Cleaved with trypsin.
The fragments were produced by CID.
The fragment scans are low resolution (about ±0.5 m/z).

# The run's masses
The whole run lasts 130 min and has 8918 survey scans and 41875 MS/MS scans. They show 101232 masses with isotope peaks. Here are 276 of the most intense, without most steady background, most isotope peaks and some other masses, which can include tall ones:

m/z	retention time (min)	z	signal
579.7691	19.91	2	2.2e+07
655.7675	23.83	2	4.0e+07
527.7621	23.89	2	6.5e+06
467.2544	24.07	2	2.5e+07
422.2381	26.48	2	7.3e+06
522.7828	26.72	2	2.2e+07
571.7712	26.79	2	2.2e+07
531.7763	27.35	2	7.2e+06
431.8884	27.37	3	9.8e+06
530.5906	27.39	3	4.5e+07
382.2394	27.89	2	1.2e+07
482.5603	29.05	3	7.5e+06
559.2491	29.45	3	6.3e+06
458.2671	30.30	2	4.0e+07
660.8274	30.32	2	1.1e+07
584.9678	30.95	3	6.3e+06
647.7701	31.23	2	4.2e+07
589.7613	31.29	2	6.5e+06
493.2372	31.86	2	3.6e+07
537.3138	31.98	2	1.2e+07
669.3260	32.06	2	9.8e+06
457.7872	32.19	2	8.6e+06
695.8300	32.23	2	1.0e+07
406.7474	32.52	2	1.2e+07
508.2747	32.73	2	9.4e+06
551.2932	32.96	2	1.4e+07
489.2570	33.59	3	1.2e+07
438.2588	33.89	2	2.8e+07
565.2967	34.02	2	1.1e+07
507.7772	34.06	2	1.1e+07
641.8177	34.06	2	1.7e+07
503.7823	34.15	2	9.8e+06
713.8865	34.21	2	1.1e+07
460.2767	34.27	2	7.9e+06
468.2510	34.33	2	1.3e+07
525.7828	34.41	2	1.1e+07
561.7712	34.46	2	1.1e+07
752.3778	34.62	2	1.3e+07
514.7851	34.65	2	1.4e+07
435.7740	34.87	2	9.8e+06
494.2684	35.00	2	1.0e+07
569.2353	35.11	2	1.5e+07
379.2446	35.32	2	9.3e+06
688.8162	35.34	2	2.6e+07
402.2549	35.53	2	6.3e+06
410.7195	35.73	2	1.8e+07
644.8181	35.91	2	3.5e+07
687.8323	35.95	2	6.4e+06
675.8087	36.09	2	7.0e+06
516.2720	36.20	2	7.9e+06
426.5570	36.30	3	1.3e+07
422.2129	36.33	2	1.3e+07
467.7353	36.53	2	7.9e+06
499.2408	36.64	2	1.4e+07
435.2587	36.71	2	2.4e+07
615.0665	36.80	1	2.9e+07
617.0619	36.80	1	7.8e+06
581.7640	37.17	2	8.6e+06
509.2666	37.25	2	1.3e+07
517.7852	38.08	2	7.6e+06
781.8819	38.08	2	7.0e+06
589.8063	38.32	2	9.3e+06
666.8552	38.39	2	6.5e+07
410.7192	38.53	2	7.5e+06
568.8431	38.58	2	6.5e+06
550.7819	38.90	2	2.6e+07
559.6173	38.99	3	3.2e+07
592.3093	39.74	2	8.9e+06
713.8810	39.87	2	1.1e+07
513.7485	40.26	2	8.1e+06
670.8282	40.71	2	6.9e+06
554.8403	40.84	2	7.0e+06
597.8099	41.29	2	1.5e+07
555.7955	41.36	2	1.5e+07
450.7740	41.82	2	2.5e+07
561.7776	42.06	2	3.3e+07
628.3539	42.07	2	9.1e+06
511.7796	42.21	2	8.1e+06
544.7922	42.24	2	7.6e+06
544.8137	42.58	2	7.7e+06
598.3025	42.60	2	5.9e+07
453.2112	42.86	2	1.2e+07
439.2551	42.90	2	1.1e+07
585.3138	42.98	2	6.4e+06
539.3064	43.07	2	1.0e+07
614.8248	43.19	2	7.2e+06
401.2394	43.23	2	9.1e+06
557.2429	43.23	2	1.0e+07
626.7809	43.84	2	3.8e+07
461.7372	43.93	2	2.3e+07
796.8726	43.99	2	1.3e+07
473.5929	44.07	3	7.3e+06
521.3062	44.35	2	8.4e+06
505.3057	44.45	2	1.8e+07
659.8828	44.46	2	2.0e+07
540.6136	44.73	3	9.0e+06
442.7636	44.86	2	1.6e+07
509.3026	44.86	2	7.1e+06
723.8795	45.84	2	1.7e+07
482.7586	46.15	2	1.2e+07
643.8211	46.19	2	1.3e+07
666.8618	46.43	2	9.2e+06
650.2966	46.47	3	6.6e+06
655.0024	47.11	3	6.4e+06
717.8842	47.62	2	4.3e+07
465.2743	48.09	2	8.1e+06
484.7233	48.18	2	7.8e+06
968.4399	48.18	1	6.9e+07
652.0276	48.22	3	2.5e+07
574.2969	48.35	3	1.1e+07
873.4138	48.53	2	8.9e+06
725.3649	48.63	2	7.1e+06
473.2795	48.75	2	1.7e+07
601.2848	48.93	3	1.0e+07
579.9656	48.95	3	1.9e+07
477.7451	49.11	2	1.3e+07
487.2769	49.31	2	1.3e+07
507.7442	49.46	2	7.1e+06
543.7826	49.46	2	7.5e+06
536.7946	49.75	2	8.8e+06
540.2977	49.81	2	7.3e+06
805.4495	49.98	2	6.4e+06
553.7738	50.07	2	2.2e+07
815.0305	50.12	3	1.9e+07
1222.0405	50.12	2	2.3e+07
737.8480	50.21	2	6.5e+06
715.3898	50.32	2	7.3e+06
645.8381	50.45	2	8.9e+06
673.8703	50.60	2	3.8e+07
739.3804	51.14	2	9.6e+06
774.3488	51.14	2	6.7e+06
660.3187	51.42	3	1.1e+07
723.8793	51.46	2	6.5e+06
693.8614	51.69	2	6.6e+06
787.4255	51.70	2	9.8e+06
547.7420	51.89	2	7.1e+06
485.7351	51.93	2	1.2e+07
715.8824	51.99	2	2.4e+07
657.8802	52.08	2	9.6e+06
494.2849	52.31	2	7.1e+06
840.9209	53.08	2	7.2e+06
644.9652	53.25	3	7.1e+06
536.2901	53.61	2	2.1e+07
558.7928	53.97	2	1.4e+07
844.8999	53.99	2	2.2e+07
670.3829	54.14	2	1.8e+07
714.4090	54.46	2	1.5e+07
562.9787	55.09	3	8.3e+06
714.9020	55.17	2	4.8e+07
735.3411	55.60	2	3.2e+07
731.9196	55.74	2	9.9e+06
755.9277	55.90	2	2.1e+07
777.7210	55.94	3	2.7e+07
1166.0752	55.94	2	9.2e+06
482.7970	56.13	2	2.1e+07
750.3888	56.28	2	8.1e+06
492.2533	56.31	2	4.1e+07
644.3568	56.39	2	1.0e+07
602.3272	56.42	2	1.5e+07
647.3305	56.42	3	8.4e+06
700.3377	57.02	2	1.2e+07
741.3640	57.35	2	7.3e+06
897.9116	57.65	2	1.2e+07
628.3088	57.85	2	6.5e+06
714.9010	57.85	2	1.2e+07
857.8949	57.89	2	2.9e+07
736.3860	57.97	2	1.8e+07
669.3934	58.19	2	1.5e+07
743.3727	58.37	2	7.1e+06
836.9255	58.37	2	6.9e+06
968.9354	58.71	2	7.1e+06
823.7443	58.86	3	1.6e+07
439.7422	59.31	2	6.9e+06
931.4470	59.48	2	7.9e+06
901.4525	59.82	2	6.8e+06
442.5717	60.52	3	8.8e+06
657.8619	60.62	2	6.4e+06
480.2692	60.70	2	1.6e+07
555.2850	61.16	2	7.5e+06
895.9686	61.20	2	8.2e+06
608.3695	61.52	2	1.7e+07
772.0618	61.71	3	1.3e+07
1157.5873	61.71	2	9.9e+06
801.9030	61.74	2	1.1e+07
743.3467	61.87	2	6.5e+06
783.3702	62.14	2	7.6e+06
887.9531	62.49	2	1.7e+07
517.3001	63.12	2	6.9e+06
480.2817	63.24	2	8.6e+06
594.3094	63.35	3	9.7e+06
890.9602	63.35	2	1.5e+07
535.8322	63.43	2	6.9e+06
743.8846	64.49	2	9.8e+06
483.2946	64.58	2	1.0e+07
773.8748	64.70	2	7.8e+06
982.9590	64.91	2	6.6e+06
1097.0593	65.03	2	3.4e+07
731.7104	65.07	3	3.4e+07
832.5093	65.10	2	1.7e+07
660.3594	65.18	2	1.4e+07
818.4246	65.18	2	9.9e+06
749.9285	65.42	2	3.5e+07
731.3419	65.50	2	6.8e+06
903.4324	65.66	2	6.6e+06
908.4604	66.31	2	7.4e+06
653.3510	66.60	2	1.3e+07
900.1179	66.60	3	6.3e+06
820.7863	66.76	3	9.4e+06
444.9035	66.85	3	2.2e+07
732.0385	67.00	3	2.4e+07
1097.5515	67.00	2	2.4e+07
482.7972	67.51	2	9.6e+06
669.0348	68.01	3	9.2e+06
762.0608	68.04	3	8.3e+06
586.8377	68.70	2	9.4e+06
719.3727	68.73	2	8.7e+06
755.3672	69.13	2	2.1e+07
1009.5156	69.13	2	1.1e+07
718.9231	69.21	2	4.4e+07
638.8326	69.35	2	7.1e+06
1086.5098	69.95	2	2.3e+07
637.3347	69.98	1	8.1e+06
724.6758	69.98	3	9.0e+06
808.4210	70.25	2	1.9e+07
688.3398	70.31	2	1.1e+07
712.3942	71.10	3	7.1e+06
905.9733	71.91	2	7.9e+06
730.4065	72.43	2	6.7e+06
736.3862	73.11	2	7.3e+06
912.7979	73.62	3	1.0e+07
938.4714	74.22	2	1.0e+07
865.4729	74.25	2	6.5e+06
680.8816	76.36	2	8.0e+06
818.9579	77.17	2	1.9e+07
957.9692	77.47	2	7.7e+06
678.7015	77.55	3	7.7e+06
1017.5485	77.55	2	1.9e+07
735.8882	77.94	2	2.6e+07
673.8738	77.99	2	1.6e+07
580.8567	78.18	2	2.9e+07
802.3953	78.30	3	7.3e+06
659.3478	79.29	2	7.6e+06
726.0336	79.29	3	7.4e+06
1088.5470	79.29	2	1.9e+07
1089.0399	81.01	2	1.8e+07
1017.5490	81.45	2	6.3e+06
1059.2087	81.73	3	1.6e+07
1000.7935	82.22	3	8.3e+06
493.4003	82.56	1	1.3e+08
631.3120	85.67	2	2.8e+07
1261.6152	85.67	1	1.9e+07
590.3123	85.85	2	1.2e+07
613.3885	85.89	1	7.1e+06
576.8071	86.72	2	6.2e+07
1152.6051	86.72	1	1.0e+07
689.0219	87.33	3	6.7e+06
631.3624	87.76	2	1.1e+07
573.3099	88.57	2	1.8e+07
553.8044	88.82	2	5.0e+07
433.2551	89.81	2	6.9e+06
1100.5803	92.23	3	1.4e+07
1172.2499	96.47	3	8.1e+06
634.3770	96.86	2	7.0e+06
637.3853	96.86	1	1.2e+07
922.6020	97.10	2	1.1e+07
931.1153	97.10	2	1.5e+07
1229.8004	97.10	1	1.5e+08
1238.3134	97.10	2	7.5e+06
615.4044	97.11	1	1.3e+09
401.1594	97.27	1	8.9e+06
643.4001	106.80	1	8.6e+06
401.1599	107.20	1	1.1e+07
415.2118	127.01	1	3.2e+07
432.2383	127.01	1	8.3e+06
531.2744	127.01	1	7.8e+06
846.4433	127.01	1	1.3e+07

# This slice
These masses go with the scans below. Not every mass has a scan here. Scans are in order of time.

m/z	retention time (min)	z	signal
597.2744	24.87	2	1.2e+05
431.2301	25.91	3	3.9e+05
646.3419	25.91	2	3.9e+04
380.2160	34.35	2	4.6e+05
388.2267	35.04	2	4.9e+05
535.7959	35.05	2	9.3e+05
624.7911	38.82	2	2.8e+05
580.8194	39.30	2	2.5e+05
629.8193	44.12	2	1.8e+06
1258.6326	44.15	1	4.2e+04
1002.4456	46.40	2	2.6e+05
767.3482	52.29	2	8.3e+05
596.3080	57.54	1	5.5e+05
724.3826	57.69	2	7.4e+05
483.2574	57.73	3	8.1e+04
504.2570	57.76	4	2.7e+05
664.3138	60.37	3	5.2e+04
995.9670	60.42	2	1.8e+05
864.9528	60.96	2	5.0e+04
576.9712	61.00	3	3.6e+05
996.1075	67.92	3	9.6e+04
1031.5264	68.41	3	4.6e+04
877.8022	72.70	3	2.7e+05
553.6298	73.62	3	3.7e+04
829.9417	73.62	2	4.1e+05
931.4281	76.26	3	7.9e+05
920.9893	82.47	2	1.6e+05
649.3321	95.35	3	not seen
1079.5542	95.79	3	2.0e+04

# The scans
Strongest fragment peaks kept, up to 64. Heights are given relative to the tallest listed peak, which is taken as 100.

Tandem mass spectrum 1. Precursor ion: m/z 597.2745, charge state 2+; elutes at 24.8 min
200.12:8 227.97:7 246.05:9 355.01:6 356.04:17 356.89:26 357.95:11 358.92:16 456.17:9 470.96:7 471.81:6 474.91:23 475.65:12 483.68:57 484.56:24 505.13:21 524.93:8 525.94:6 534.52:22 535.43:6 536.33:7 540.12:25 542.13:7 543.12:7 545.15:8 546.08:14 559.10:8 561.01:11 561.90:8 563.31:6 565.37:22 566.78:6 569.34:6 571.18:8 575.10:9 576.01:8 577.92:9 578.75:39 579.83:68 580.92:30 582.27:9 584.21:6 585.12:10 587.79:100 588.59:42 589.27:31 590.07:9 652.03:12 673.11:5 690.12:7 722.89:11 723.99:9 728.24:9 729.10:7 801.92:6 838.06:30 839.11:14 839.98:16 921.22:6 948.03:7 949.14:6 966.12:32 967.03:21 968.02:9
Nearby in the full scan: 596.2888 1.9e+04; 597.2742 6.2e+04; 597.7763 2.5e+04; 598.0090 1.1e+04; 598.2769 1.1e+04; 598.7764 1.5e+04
Peak labels: 246.05 -> y2+ +AR; 505.13 -> y4+ +C[Carbamidomethyl]V; 652.03 -> y5+ +M[Oxidation]; 722.89 -> y6+ +A; 838.06 -> y7+ +D; 966.12 -> y8+ +Q; 483.68 -> y8++; 540.12 -> y9++ +L; 356.04 -> b3+ +NLQ; 470.96 -> b4+ +D; 542.13 -> b5+ +A; 524.93 -> b5-NH3+; 587.79 -> parent-H2O++; 839.11 -> y7+ iso1; 967.03 -> y8+ iso1
Matches:
#1 NLQDAM[Oxidation]C[Carbamidomethyl]VAR [confident]

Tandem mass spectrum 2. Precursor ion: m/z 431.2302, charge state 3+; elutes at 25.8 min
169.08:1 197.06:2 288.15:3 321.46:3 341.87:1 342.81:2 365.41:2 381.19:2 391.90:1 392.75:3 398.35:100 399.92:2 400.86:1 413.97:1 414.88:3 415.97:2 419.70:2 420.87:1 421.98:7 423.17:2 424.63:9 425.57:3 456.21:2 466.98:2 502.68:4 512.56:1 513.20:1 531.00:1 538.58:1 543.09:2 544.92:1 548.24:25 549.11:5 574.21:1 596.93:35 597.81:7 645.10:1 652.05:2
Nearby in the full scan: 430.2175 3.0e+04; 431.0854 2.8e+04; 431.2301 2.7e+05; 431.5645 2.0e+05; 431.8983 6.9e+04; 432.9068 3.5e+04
Peak labels: 288.15 -> y2+ +IR; 548.24 -> y9++; 596.93 -> y10++ +P; 398.35 -> y10+++; 502.68 -> b9++
Matches:
#1 VPALEHNNEIR [confident]

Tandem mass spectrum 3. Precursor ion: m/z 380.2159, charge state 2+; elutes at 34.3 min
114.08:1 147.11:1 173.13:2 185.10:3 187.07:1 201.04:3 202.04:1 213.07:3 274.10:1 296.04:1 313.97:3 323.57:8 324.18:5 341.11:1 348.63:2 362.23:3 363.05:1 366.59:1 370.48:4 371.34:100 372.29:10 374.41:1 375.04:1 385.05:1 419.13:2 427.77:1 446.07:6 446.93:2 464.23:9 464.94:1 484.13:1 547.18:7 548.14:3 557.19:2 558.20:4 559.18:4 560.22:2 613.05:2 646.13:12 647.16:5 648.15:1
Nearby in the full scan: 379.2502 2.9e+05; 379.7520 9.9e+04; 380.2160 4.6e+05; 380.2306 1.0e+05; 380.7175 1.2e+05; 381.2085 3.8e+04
Peak labels: 446.07 -> y4+; 646.13 -> y6+ +AE; 323.57 -> y6++; 185.10 -> b2+ +IA; 313.97 -> b3+ +E; 613.05 -> b6+ +GIE; 558.20 -> y5-NH3+; 371.34 -> parent-H2O++; 446.93 -> y4+ iso1; 647.16 -> y6+ iso1
Matches:
#1 IAEGIEK [leaning]

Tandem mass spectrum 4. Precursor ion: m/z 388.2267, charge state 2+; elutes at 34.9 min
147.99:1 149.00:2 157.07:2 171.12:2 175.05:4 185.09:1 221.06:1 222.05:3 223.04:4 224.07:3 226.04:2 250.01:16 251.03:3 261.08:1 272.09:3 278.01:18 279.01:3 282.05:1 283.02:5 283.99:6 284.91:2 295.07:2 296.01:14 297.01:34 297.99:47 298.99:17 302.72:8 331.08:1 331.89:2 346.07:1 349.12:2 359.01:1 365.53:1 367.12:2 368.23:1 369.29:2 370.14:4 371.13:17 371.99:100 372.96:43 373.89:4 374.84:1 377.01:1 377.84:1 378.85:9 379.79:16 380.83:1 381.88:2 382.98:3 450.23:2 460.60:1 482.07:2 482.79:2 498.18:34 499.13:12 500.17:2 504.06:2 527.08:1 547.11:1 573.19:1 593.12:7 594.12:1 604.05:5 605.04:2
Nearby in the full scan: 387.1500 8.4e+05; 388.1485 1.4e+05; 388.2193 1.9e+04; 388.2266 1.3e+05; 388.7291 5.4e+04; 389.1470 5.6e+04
Peak labels: none made
Matches: none found

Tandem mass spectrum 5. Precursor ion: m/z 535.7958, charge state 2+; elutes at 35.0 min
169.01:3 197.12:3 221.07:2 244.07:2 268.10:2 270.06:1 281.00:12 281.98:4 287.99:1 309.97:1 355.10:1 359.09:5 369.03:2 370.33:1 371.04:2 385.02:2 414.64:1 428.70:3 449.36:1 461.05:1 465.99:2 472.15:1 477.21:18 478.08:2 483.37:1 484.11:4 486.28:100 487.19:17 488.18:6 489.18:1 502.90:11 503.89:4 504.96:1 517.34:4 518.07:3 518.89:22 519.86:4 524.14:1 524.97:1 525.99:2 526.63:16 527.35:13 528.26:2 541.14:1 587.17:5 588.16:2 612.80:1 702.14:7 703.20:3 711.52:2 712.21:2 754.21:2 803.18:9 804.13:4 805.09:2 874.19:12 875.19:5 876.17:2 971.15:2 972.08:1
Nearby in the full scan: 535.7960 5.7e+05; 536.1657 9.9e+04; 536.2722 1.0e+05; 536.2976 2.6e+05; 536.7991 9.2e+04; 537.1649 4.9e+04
Peak labels: 359.09 -> y3+ +ALR; 587.17 -> y5+ +VE; 702.14 -> y6+ +D; 803.18 -> y7+ +T; 874.19 -> y8+ +A; 486.28 -> y9++ +P; 197.12 -> b2+ +VP; 484.11 -> b5+ +ATD; 477.21 -> y9-H2O++; 465.99 -> b5-H2O+; 169.01 -> a2+; 526.63 -> parent-H2O++; 588.16 -> y5+ iso1; 703.20 -> y6+ iso1; 804.13 -> y7+ iso1; 875.19 -> y8+ iso1
Matches:
#1 VPATDVEALR [confident]

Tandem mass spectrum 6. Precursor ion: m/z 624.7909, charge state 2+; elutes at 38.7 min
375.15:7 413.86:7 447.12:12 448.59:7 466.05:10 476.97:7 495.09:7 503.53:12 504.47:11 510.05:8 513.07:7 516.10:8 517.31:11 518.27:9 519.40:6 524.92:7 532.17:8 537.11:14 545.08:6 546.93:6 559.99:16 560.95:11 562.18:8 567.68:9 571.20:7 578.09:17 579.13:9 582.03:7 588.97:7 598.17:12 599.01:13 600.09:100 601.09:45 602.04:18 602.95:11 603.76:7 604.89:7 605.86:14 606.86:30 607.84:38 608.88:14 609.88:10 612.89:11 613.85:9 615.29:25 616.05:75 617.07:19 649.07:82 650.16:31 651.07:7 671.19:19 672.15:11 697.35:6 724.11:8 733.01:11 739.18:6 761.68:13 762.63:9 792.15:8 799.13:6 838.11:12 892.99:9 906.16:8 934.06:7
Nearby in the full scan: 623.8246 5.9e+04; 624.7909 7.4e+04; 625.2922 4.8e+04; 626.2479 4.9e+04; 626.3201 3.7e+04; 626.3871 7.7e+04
Peak labels: 600.09 -> y6+; 671.19 -> y7+ +A; 578.09 -> b5+; 649.07 -> b6+ +A; 559.99 -> b5-H2O+; 616.05 -> parent-H2O++; 579.13 -> b5+ iso1; 601.09 -> y6+ iso1; 650.16 -> b6+ iso1
Matches:
#1 [Acetyl]-ATFSEAPPGDSK [fairly confident]

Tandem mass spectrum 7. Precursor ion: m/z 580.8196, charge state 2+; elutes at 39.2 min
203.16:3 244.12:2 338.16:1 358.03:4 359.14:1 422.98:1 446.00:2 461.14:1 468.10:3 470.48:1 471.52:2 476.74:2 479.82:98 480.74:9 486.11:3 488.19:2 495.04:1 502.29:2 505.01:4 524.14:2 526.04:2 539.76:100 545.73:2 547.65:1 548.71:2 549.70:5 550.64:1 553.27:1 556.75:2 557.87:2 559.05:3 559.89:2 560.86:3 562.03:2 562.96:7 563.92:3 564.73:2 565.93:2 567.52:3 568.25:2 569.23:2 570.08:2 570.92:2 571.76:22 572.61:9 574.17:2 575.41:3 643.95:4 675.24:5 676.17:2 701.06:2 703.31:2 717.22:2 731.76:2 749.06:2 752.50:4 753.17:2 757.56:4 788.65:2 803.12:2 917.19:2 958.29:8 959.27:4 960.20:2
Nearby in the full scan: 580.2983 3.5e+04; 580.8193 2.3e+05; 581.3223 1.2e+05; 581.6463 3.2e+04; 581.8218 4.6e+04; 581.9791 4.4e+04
Peak labels: 358.03 -> y3+ +NPK; 505.01 -> y4+ +F; 675.24 -> y6+ +VA; 958.29 -> y9+ +PSV; 479.82 -> y9++; 203.16 -> b2+ +TT; 486.11 -> b5+ +PSV; 468.10 -> b5-H2O+; 571.76 -> parent-H2O++; 676.17 -> y6+ iso1; 959.27 -> y9+ iso1
Matches:
#1 TTPSVVAFNPK [confident]

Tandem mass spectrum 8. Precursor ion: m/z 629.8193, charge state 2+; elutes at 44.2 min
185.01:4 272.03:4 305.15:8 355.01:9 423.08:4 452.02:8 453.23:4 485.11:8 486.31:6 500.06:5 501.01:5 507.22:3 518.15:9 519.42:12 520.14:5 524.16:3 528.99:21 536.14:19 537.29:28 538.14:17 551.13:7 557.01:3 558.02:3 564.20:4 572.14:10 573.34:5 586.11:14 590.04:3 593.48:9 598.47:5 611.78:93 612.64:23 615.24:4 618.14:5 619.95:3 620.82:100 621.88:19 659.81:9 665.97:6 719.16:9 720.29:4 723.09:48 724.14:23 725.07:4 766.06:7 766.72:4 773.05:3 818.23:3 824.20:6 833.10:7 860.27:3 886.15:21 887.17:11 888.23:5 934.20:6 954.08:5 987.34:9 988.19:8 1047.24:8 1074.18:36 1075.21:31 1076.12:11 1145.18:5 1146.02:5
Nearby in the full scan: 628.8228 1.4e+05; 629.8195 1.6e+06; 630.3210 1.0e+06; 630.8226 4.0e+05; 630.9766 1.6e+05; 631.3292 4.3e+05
Peak labels: 305.15 -> y3+ +SAK; 452.02 -> y4+ +F; 551.13 -> y5+ +V; 723.09 -> y7+ +GD; 886.15 -> y8+ +Y; 987.34 -> y9+ +T; 1074.18 -> y10+ +S; 185.01 -> b2+ +IA; 272.03 -> b3+ +S; 536.14 -> b5+ +TY; 485.11 -> y9-H2O++; 355.01 -> b4-H2O+; 518.15 -> b5-H2O+; 620.82 -> parent-H2O++; 724.14 -> y7+ iso1; 887.17 -> y8+ iso1; 1075.21 -> y10+ iso1
Matches:
#1 IASTYGDVFSAK [confident]

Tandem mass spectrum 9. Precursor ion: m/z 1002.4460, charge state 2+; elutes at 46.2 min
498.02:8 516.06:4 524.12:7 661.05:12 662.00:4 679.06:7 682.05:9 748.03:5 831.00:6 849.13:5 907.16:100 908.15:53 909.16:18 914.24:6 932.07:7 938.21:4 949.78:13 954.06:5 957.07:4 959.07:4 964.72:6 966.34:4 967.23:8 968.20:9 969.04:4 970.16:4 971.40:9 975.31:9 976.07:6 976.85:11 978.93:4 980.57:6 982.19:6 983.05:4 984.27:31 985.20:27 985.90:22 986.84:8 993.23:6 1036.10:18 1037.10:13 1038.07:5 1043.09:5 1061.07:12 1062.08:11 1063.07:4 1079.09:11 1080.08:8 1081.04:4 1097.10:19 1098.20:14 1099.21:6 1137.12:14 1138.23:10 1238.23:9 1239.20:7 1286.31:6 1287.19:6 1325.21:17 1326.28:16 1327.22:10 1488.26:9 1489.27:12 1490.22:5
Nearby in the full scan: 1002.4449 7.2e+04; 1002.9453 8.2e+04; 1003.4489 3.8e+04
Peak labels: 524.12 -> y4+; 682.05 -> y6+ +SA; 907.16 -> y8+ +PQ; 1036.10 -> y9+ +E; 1137.12 -> y10+ +T; 1238.23 -> y11+ +T; 1325.21 -> y12+ +S; 1488.26 -> y13+ +Y; 516.06 -> b5+; 679.06 -> b6+ +Y; 968.20 -> b9+ +STT; 1097.10 -> b10+ +E; 498.02 -> b5-H2O+; 661.05 -> b6-H2O+; 748.03 -> b7-H2O+; 849.13 -> b8-H2O+; 1079.09 -> b10-H2O+; 993.23 -> parent-H2O++; 662.00 -> b6-H2O+ iso1; 908.15 -> y8+ iso1; 969.04 -> b9+ iso1; 1037.10 -> y9+ iso1; 1080.08 -> b10-H2O+ iso1; 1098.20 -> b10+ iso1; 1138.23 -> y10+ iso1; 1239.20 -> y11+ iso1; 1326.28 -> y12+ iso1
Matches:
#1 ETGDIYSTTEPQSAFDSR [confident]

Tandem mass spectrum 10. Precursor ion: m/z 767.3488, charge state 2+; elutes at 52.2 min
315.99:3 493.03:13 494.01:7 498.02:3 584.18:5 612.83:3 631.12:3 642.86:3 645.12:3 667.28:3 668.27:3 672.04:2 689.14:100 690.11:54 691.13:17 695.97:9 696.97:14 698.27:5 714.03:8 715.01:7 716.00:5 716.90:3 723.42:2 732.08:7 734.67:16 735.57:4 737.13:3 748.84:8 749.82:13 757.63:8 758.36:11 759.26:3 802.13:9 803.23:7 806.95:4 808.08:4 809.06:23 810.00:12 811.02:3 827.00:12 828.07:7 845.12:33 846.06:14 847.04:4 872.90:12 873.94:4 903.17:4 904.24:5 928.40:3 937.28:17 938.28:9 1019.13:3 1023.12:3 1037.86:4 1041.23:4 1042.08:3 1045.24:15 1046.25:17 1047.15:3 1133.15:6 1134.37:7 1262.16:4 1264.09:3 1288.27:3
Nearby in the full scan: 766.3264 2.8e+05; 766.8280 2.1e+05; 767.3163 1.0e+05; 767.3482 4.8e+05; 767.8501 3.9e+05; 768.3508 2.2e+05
Peak labels: 493.03 -> y3+ +C[Carbamidomethyl]WK; 689.14 -> y5+ +PV; 802.13 -> y6+ +L; 903.17 -> y7+ +T; 667.28 -> y11++; 631.12 -> b6+; 732.08 -> b7+ +T; 845.12 -> b8+ +L; 1041.23 -> b10+ +PV; 315.99 -> y2-NH3+; 498.02 -> b5-H2O+; 714.03 -> b7-H2O+; 827.00 -> b8-H2O+; 758.36 -> parent-H2O++; 690.11 -> y5+ iso1; 828.07 -> b8-H2O+ iso1; 846.06 -> b8+ iso1
Matches:
#1 EAAEDDTLPVC[Carbamidomethyl]WK [confident]

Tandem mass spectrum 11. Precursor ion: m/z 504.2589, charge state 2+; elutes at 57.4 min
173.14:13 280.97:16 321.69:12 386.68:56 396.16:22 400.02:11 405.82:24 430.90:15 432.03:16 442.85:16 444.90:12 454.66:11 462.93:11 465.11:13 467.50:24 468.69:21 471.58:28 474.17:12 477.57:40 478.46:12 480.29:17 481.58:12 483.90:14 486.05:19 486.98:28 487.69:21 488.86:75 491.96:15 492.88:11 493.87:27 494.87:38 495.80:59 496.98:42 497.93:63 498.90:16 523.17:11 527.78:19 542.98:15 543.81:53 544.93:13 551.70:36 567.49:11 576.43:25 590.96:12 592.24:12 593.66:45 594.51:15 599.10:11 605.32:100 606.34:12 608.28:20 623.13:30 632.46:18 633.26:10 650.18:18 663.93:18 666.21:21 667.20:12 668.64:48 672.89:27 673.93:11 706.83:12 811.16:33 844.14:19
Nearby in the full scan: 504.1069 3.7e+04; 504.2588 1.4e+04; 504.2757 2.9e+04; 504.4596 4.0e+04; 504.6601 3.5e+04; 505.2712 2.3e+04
Peak labels: none made
Matches: no confident match

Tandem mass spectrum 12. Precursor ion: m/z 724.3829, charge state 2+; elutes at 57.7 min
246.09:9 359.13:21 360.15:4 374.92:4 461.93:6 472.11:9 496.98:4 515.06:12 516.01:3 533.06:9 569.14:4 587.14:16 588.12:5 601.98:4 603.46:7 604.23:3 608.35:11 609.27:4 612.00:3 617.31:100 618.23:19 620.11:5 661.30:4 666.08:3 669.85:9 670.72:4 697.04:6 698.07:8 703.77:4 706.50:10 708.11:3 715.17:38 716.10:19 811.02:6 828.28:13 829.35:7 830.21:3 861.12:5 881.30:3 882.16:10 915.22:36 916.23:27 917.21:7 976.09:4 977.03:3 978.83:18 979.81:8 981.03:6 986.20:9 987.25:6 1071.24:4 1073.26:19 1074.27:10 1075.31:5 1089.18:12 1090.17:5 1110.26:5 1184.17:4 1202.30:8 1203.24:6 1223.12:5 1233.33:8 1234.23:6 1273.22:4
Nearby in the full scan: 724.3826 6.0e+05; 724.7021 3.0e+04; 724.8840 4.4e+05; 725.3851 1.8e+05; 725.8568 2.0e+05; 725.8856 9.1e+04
Peak labels: 246.09 -> y2+ +AR; 359.13 -> y3+ +I; 472.11 -> y4+ +I; 587.14 -> y5+ +D; 828.28 -> y7+ +LQ; 915.22 -> y8+ +S; 986.20 -> y9+ +A; 1073.26 -> y10+ +S; 1233.33 -> y11+ +C[Carbamidomethyl]; 617.31 -> y11++; 374.92 -> b3+ +TLC[Carbamidomethyl]; 461.93 -> b4+ +S; 533.06 -> b5+ +A; 620.11 -> b6+ +S; 861.12 -> b8+ +LQ; 976.09 -> b9+ +D; 1089.18 -> b10+ +I; 1202.30 -> b11+ +I; 569.14 -> y5-H2O+; 697.04 -> y6-H2O+; 698.07 -> y6-NH3+; 608.35 -> y11-H2O++; 515.06 -> b5-H2O+; 601.98 -> b6-H2O+; 1071.24 -> b10-H2O+; 360.15 -> y3+ iso1; 516.01 -> b5-H2O+ iso1; 588.12 -> y5+ iso1; 829.35 -> y7+ iso1; 916.23 -> y8+ iso1; 987.25 -> y9+ iso1; 1074.27 -> y10+ iso1; 1090.17 -> b10+ iso1; 1203.24 -> b11+ iso1; 1234.23 -> y11+ iso1
Matches:
#1 TLC[Carbamidomethyl]SASLQDIIAR [confident]

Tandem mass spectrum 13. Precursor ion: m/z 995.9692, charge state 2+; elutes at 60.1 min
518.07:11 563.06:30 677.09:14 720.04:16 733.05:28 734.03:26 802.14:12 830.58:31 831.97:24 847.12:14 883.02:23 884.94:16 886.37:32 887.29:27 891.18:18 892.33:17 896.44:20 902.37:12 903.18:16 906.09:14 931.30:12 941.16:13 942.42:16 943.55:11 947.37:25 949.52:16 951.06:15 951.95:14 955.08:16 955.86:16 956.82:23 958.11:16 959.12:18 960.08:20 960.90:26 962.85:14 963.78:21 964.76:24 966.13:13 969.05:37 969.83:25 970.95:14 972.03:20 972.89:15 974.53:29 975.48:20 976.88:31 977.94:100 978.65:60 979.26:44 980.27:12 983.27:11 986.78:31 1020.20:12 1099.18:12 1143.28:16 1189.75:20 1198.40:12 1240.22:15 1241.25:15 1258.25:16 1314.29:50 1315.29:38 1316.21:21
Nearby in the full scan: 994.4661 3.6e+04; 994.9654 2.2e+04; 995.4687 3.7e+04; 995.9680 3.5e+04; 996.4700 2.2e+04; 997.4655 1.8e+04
Peak labels: 563.06 -> y5+; 733.05 -> y7+ +AV; 831.97 -> y8+ +V; 1314.29 -> y13+; 896.44 -> y17++; 677.09 -> b6+; 1258.25 -> b12+; 903.18 -> b8+ or y9+; 986.78 -> parent-H2O++; 1315.29 -> y13+ iso1
Matches:
#1 AQFGSWPENAAVAVSEDGR [fairly confident]

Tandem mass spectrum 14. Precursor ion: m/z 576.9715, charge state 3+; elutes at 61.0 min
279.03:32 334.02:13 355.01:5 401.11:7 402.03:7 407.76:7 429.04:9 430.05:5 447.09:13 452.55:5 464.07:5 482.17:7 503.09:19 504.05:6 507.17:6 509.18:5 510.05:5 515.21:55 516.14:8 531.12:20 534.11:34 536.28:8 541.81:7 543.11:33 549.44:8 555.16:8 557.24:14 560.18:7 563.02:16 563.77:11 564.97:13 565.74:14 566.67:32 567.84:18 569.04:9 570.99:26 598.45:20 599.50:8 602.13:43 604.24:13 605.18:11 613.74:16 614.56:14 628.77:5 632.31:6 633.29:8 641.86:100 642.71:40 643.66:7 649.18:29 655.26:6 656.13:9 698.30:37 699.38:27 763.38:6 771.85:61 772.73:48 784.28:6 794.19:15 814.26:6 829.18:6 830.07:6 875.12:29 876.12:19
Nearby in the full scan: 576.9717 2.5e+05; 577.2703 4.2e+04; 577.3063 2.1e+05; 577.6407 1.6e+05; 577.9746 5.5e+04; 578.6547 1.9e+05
Peak labels: 503.09 -> y5+; 604.24 -> y6+ +T; 407.76 -> y8++ +PL; 541.81 -> y10++ +HM; 598.45 -> y11++ +L; 641.86 -> y12++ +S; 771.85 -> y14++ +FI; 515.21 -> y14+++; 334.02 -> b3+ +ADF; 447.09 -> b4+ +I; 534.11 -> b5+ +S; 784.28 -> b7+ +LH; 613.74 -> b11++; 698.30 -> y13++ or b13++; 570.99 -> parent-H2O+++; 504.05 -> y5+ iso1
Matches:
#1 ADFISLHMPLTPATSK [confident]

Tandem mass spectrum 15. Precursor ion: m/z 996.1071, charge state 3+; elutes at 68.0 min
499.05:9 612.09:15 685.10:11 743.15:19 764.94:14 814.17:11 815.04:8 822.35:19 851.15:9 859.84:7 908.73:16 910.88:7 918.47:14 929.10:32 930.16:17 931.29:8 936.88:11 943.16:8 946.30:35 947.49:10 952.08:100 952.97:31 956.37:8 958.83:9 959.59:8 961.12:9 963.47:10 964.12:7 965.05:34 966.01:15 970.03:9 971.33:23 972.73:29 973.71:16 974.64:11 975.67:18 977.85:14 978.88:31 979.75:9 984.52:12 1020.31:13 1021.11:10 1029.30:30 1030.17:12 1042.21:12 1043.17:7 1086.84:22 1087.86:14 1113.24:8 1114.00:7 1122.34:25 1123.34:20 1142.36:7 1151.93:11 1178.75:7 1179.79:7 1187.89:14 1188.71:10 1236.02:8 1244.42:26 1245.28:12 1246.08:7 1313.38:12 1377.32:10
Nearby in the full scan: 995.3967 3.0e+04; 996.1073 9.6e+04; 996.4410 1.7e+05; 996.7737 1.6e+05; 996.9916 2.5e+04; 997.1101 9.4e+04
Peak labels: 499.05 -> y5+; 612.09 -> y6+ +L; 743.15 -> y7+ +M; 814.17 -> y8+ +A; 929.10 -> y9+ +D; 1042.21 -> y10+ +I; 859.84 -> y16++; 764.94 -> b13++; 822.35 -> b14++ +D; 972.73 -> b17++ +GDE; 1029.30 -> b18++ +I; 1122.34 -> b20++ +DA; 1187.89 -> b21++ +M; 1244.42 -> b22++ +L; 1313.38 -> b23++ +H; 1377.32 -> b24++ +Q; 918.47 -> b24+++; 952.08 -> b25+++ +T; 1020.31 -> b18-H2O++; 1113.24 -> b20-H2O++; 1178.75 -> b21-H2O++; 1086.84 -> b19++ or y20-H2O++; 930.16 -> y9+ iso1; 1043.17 -> y10+ iso1
Matches:
#1 LRAEQTPDELDMEDGDEIDAMLHQTGG [confident]

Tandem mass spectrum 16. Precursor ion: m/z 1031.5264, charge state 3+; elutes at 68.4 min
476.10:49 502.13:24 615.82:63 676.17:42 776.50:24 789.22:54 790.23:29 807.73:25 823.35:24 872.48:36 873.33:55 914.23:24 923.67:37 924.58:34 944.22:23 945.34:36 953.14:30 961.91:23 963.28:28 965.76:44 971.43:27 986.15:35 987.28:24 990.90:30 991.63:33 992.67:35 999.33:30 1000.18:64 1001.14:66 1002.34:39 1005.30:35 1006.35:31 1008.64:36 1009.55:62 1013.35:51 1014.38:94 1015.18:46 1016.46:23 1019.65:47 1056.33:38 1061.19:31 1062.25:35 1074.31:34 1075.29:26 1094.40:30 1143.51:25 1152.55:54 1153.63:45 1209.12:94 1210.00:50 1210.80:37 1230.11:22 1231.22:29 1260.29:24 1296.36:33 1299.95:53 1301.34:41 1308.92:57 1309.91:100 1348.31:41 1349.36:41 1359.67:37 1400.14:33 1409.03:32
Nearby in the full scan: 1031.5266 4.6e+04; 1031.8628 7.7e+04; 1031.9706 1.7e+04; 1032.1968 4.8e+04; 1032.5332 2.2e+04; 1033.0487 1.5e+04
Peak labels: 476.10 -> y4+; 676.17 -> y6+ +TV; 789.22 -> y7+ +L; 945.34 -> y9+ +GV; 1348.31 -> y12+ +C[Carbamidomethyl]QD; 1296.36 -> y24++; 502.13 -> b4+; 823.35 -> b15++; 953.14 -> b17++ +VC[Carbamidomethyl]; 1074.31 -> b19++ +QD; 1152.55 -> b21++ +GV; 1209.12 -> b22++ +L; 1308.92 -> b24++ +TV; 1359.67 -> b25++ +T; 1143.51 -> b21-H2O++; 999.33 -> a9+; 944.22 -> b17-NH3++ or b17-H2O++; 1409.03 -> y26++ or b26++; 790.23 -> y7+ iso1; 1349.36 -> y12+ iso1
Matches:
#1 KFILPENANM[Oxidation]EAISAVC[Carbamidomethyl]QDGVLTVTVEK [fairly confident]

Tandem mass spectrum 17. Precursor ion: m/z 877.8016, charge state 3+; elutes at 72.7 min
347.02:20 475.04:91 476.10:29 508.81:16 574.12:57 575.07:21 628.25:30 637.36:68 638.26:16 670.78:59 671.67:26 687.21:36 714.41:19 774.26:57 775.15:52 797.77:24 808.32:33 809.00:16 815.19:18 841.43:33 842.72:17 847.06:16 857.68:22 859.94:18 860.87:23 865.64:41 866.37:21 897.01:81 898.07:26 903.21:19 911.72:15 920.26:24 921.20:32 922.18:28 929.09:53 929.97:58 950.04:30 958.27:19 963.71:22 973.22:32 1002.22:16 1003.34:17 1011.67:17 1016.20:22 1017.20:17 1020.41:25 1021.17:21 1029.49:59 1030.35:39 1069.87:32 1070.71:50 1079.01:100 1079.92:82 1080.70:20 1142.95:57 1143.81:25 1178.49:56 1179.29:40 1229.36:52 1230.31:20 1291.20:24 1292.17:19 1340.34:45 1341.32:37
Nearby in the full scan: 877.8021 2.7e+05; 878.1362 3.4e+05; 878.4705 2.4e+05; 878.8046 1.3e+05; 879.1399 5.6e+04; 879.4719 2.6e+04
Peak labels: 347.02 -> y3+ +ATR; 475.04 -> y4+ +Q; 574.12 -> y5+ +V; 687.21 -> y6+ +L; 774.26 -> y7+ +S; 670.78 -> y12++; 714.41 -> y13++ +S; 808.32 -> y15++ +ST; 958.27 -> y17++ +WI; 903.21 -> b7+; 508.81 -> b8++ +I; 815.19 -> b14++; 973.22 -> b17++ +DIS; 1029.49 -> b18++ +L; 1079.01 -> b19++ +V; 1142.95 -> b20++ +Q; 1178.49 -> b21++ +A; 920.26 -> b16-H2O++; 1020.41 -> b18-H2O++; 476.10 -> y4+ iso1; 575.07 -> y5+ iso1
Matches:
#1 RYNSPVWISTSPIQDISLVQATR [confident]

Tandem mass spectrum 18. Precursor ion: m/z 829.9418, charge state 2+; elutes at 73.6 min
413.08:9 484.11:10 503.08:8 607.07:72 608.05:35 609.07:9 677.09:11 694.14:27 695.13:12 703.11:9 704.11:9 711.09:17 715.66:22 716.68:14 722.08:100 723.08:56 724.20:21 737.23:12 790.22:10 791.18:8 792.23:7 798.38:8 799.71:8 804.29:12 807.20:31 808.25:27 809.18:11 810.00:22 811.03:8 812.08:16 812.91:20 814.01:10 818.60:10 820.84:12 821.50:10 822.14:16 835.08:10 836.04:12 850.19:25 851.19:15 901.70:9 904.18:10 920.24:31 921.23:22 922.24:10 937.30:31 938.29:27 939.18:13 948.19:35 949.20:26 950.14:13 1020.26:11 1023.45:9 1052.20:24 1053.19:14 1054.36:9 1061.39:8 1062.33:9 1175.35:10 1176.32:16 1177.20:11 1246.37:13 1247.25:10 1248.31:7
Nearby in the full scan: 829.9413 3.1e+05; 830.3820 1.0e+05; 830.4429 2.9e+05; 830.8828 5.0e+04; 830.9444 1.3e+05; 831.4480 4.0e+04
Peak labels: 607.07 -> y5+; 722.08 -> y6+ +D; 835.08 -> y7+ +I; 948.19 -> y8+ +L; 1061.39 -> y9+ +L; 1175.35 -> y10+ +N; 1246.37 -> y11+ +A; 737.23 -> y13++ +NL; 413.08 -> b4+; 484.11 -> b5+ +A; 711.09 -> b7+ +NL; 937.30 -> b9+ +LI; 694.14 -> b7-NH3+; 807.20 -> b8-NH3+; 920.24 -> b9-NH3+; 820.84 -> parent-H2O++; 608.05 -> y5+ iso1; 695.13 -> b7-NH3+ iso1; 723.08 -> y6+ iso1; 921.23 -> b9-NH3+ iso1; 949.20 -> y8+ iso1; 1247.25 -> y11+ iso1
Matches:
#1 NANLANLLIDPEFSK [confident]

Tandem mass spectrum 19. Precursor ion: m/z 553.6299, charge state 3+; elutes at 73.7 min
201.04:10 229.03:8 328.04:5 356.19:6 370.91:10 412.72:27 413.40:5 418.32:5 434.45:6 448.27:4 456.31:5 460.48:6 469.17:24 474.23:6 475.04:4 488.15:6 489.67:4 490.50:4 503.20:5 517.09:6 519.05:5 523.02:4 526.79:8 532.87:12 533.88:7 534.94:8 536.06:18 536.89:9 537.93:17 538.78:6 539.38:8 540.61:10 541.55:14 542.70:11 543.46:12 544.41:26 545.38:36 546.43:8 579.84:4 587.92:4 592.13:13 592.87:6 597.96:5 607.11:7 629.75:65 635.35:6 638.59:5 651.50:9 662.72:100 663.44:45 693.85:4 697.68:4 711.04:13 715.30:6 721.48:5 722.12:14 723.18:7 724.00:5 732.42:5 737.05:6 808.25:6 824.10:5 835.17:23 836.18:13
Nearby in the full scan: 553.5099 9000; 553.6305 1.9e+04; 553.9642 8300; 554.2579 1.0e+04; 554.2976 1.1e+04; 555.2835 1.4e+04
Same neutral mass as scan 18, at another charge and at about the same time. Recurring here: that scan's b7+, y5+, y6+ and y7+.
Peak labels: 607.11 -> y5+; 722.12 -> y6+ +D; 835.17 -> y7+ +I; 597.96 -> b6+; 711.04 -> b7+ +L; 824.10 -> b8+ +L; 412.72 -> b8++; 469.17 -> b9++ +I; 723.18 -> y6+ iso1; 836.18 -> y7+ iso1
Matches:
#1 NANLANLLIDPEFSK [fairly confident]

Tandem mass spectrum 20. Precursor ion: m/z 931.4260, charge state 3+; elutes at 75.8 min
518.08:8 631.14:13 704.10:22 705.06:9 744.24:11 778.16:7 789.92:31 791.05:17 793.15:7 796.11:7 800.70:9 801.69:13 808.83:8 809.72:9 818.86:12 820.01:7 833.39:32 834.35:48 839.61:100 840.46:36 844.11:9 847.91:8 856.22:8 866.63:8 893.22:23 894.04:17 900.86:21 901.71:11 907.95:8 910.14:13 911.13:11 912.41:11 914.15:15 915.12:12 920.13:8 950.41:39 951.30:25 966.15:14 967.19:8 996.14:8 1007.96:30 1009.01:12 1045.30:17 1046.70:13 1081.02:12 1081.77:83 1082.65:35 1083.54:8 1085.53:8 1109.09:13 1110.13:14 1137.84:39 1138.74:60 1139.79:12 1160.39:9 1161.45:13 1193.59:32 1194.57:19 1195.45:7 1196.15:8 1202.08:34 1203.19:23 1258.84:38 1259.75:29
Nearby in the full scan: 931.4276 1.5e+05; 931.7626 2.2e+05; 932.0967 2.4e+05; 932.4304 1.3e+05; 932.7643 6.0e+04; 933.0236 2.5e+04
Peak labels: 704.10 -> y6+; 966.15 -> y8+ +FD; 744.24 -> y12++; 808.83 -> y13++ +E; 866.63 -> y14++ +D; 950.41 -> y16++ +PA; 1007.96 -> y17++ +D; 1081.77 -> y18++ +M[Oxidation]; 1137.84 -> y19++ +I; 1202.08 -> y20++ +Q; 801.69 -> y20+++; 1258.84 -> y21++ +I; 839.61 -> y21+++; 518.08 -> b4+; 631.14 -> b5+ +I; 778.16 -> b6+ +M[Oxidation]; 893.22 -> b7+ +D; 856.22 -> b14++; 914.15 -> b15++ +D; 1045.30 -> b17++ +FD; 705.06 -> y6+ iso1; 894.04 -> b7+ iso1; 967.19 -> y8+ iso1
Matches:
#1 LYIQIM[Oxidation]DPADEDKYDFDPLDMTK [confident]

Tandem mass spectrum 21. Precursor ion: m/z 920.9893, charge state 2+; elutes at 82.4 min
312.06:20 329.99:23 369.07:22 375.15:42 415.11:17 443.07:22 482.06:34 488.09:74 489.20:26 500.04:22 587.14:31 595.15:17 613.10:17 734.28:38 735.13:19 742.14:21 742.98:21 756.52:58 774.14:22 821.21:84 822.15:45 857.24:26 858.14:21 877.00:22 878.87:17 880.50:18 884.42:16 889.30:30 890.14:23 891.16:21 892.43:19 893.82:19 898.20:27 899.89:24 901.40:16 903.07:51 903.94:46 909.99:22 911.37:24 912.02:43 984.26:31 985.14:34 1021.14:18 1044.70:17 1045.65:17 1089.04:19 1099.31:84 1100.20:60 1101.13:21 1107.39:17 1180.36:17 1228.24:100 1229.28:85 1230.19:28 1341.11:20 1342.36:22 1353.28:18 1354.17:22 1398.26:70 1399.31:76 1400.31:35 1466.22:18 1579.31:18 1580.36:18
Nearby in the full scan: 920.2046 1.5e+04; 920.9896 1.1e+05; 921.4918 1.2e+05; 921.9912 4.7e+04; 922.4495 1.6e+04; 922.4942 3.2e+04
Peak labels: 375.15 -> y3+ +LSR; 488.09 -> y4+ +L; 587.14 -> y5+ +V; 734.28 -> y6+ +F; 821.21 -> y7+ +S; 984.26 -> y8+ +Y; 1099.31 -> y9+ +D; 1228.24 -> y10+ +E; 1398.26 -> y12+ +GL; 756.52 -> y13++ +I; 329.99 -> b3+ +LSE; 443.07 -> b4+ +I; 500.04 -> b5+ +G; 613.10 -> b6+ +L; 742.14 -> b7+ +E; 857.24 -> b8+ +D; 1107.39 -> b10+ +YS; 1353.28 -> b12+ +FV; 312.06 -> b3-H2O+; 482.06 -> b5-H2O+; 595.15 -> b6-H2O+; 415.11 -> a4+; 912.02 -> parent-H2O++; 489.20 -> y4+ iso1; 735.13 -> y6+ iso1; 822.15 -> y7+ iso1; 1100.20 -> y9+ iso1; 1229.28 -> y10+ iso1; 1399.31 -> y12+ iso1
Matches:
#1 LSEIGLEDYSFVLLSR [confident]

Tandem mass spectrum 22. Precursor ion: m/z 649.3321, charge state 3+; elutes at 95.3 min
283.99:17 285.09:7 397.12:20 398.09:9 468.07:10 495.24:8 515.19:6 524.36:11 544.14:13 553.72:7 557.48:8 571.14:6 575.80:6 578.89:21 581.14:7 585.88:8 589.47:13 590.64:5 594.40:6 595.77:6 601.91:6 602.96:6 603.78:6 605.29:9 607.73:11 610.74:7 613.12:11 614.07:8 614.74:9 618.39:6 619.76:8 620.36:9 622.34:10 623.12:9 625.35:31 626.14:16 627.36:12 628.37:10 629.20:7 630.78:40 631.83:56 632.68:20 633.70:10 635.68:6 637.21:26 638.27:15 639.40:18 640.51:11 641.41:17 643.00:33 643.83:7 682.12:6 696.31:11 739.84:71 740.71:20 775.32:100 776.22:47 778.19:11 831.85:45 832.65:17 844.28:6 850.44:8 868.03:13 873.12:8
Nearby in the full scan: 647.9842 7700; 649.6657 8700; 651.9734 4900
Peak labels: none made
Matches: no reliable match

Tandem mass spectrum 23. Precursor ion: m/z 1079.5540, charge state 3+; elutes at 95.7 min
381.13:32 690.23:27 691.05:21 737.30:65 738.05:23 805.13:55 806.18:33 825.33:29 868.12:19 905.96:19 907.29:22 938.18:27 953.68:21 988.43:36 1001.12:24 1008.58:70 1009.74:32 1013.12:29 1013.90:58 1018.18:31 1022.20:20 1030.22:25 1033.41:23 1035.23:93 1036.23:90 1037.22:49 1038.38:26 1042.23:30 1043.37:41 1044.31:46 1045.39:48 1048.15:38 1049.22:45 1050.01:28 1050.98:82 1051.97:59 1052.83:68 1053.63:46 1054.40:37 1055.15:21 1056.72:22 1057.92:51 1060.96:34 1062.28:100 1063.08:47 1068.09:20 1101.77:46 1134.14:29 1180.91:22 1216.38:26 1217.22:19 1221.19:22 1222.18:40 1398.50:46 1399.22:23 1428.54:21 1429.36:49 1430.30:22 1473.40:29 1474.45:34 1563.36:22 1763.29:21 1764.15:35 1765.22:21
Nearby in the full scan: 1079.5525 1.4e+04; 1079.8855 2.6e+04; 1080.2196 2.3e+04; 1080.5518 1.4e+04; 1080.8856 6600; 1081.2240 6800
Peak labels: 381.13 -> y3+ +SFK; 690.23 -> y6+ +PVI; 805.13 -> y7+ +D; 1035.23 -> y9+ +ET; 1134.14 -> y10+ +V; 1473.40 -> y13+ +PEL; 737.30 -> y13++; 1008.58 -> y18++; 938.18 -> b9+; 1221.19 -> b12+ +LGL; 825.33 -> b16++; 1101.77 -> b21++; 1216.38 -> b23++ +ET; 1428.54 -> b27++; 806.18 -> y7+ iso1; 1474.45 -> y13+ iso1
Matches:
#1 FNYGQAGEALGLDLLSNPELVETDPVISFK [fairly confident]

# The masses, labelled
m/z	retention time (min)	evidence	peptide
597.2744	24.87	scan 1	NLQDAM[Oxidation]C[Carbamidomethyl]VAR
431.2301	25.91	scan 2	VPALEHNNEIR
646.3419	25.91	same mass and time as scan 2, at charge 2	VPALEHNNEIR
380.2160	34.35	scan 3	IAEGIEK (uncertain)
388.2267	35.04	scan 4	not assigned
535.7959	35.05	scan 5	VPATDVEALR
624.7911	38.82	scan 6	[Acetyl]-ATFSEAPPGDSK
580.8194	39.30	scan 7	TTPSVVAFNPK
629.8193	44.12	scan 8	IASTYGDVFSAK
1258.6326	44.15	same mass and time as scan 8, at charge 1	IASTYGDVFSAK
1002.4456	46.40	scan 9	ETGDIYSTTEPQSAFDSR
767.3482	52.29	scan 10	EAAEDDTLPVC[Carbamidomethyl]WK
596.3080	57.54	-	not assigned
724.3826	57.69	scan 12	TLC[Carbamidomethyl]SASLQDIIAR
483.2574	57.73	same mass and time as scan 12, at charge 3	TLC[Carbamidomethyl]SASLQDIIAR
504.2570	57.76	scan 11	not assigned
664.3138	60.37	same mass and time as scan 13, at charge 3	AQFGSWPENAAVAVSEDGR
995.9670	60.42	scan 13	AQFGSWPENAAVAVSEDGR
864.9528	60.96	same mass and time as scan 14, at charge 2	ADFISLHMPLTPATSK
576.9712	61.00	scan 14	ADFISLHMPLTPATSK
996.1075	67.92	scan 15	LRAEQTPDELDMEDGDEIDAMLHQTGG
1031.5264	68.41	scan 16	KFILPENANM[Oxidation]EAISAVC[Carbamidomethyl]QDGVLTVTVEK
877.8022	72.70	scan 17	RYNSPVWISTSPIQDISLVQATR
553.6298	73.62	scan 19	NANLANLLIDPEFSK
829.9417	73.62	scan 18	NANLANLLIDPEFSK
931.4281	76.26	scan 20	LYIQIM[Oxidation]DPADEDKYDFDPLDMTK
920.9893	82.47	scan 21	LSEIGLEDYSFVLLSR
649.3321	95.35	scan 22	not assigned
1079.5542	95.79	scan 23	FNYGQAGEALGLDLLSNPELVETDPVISFK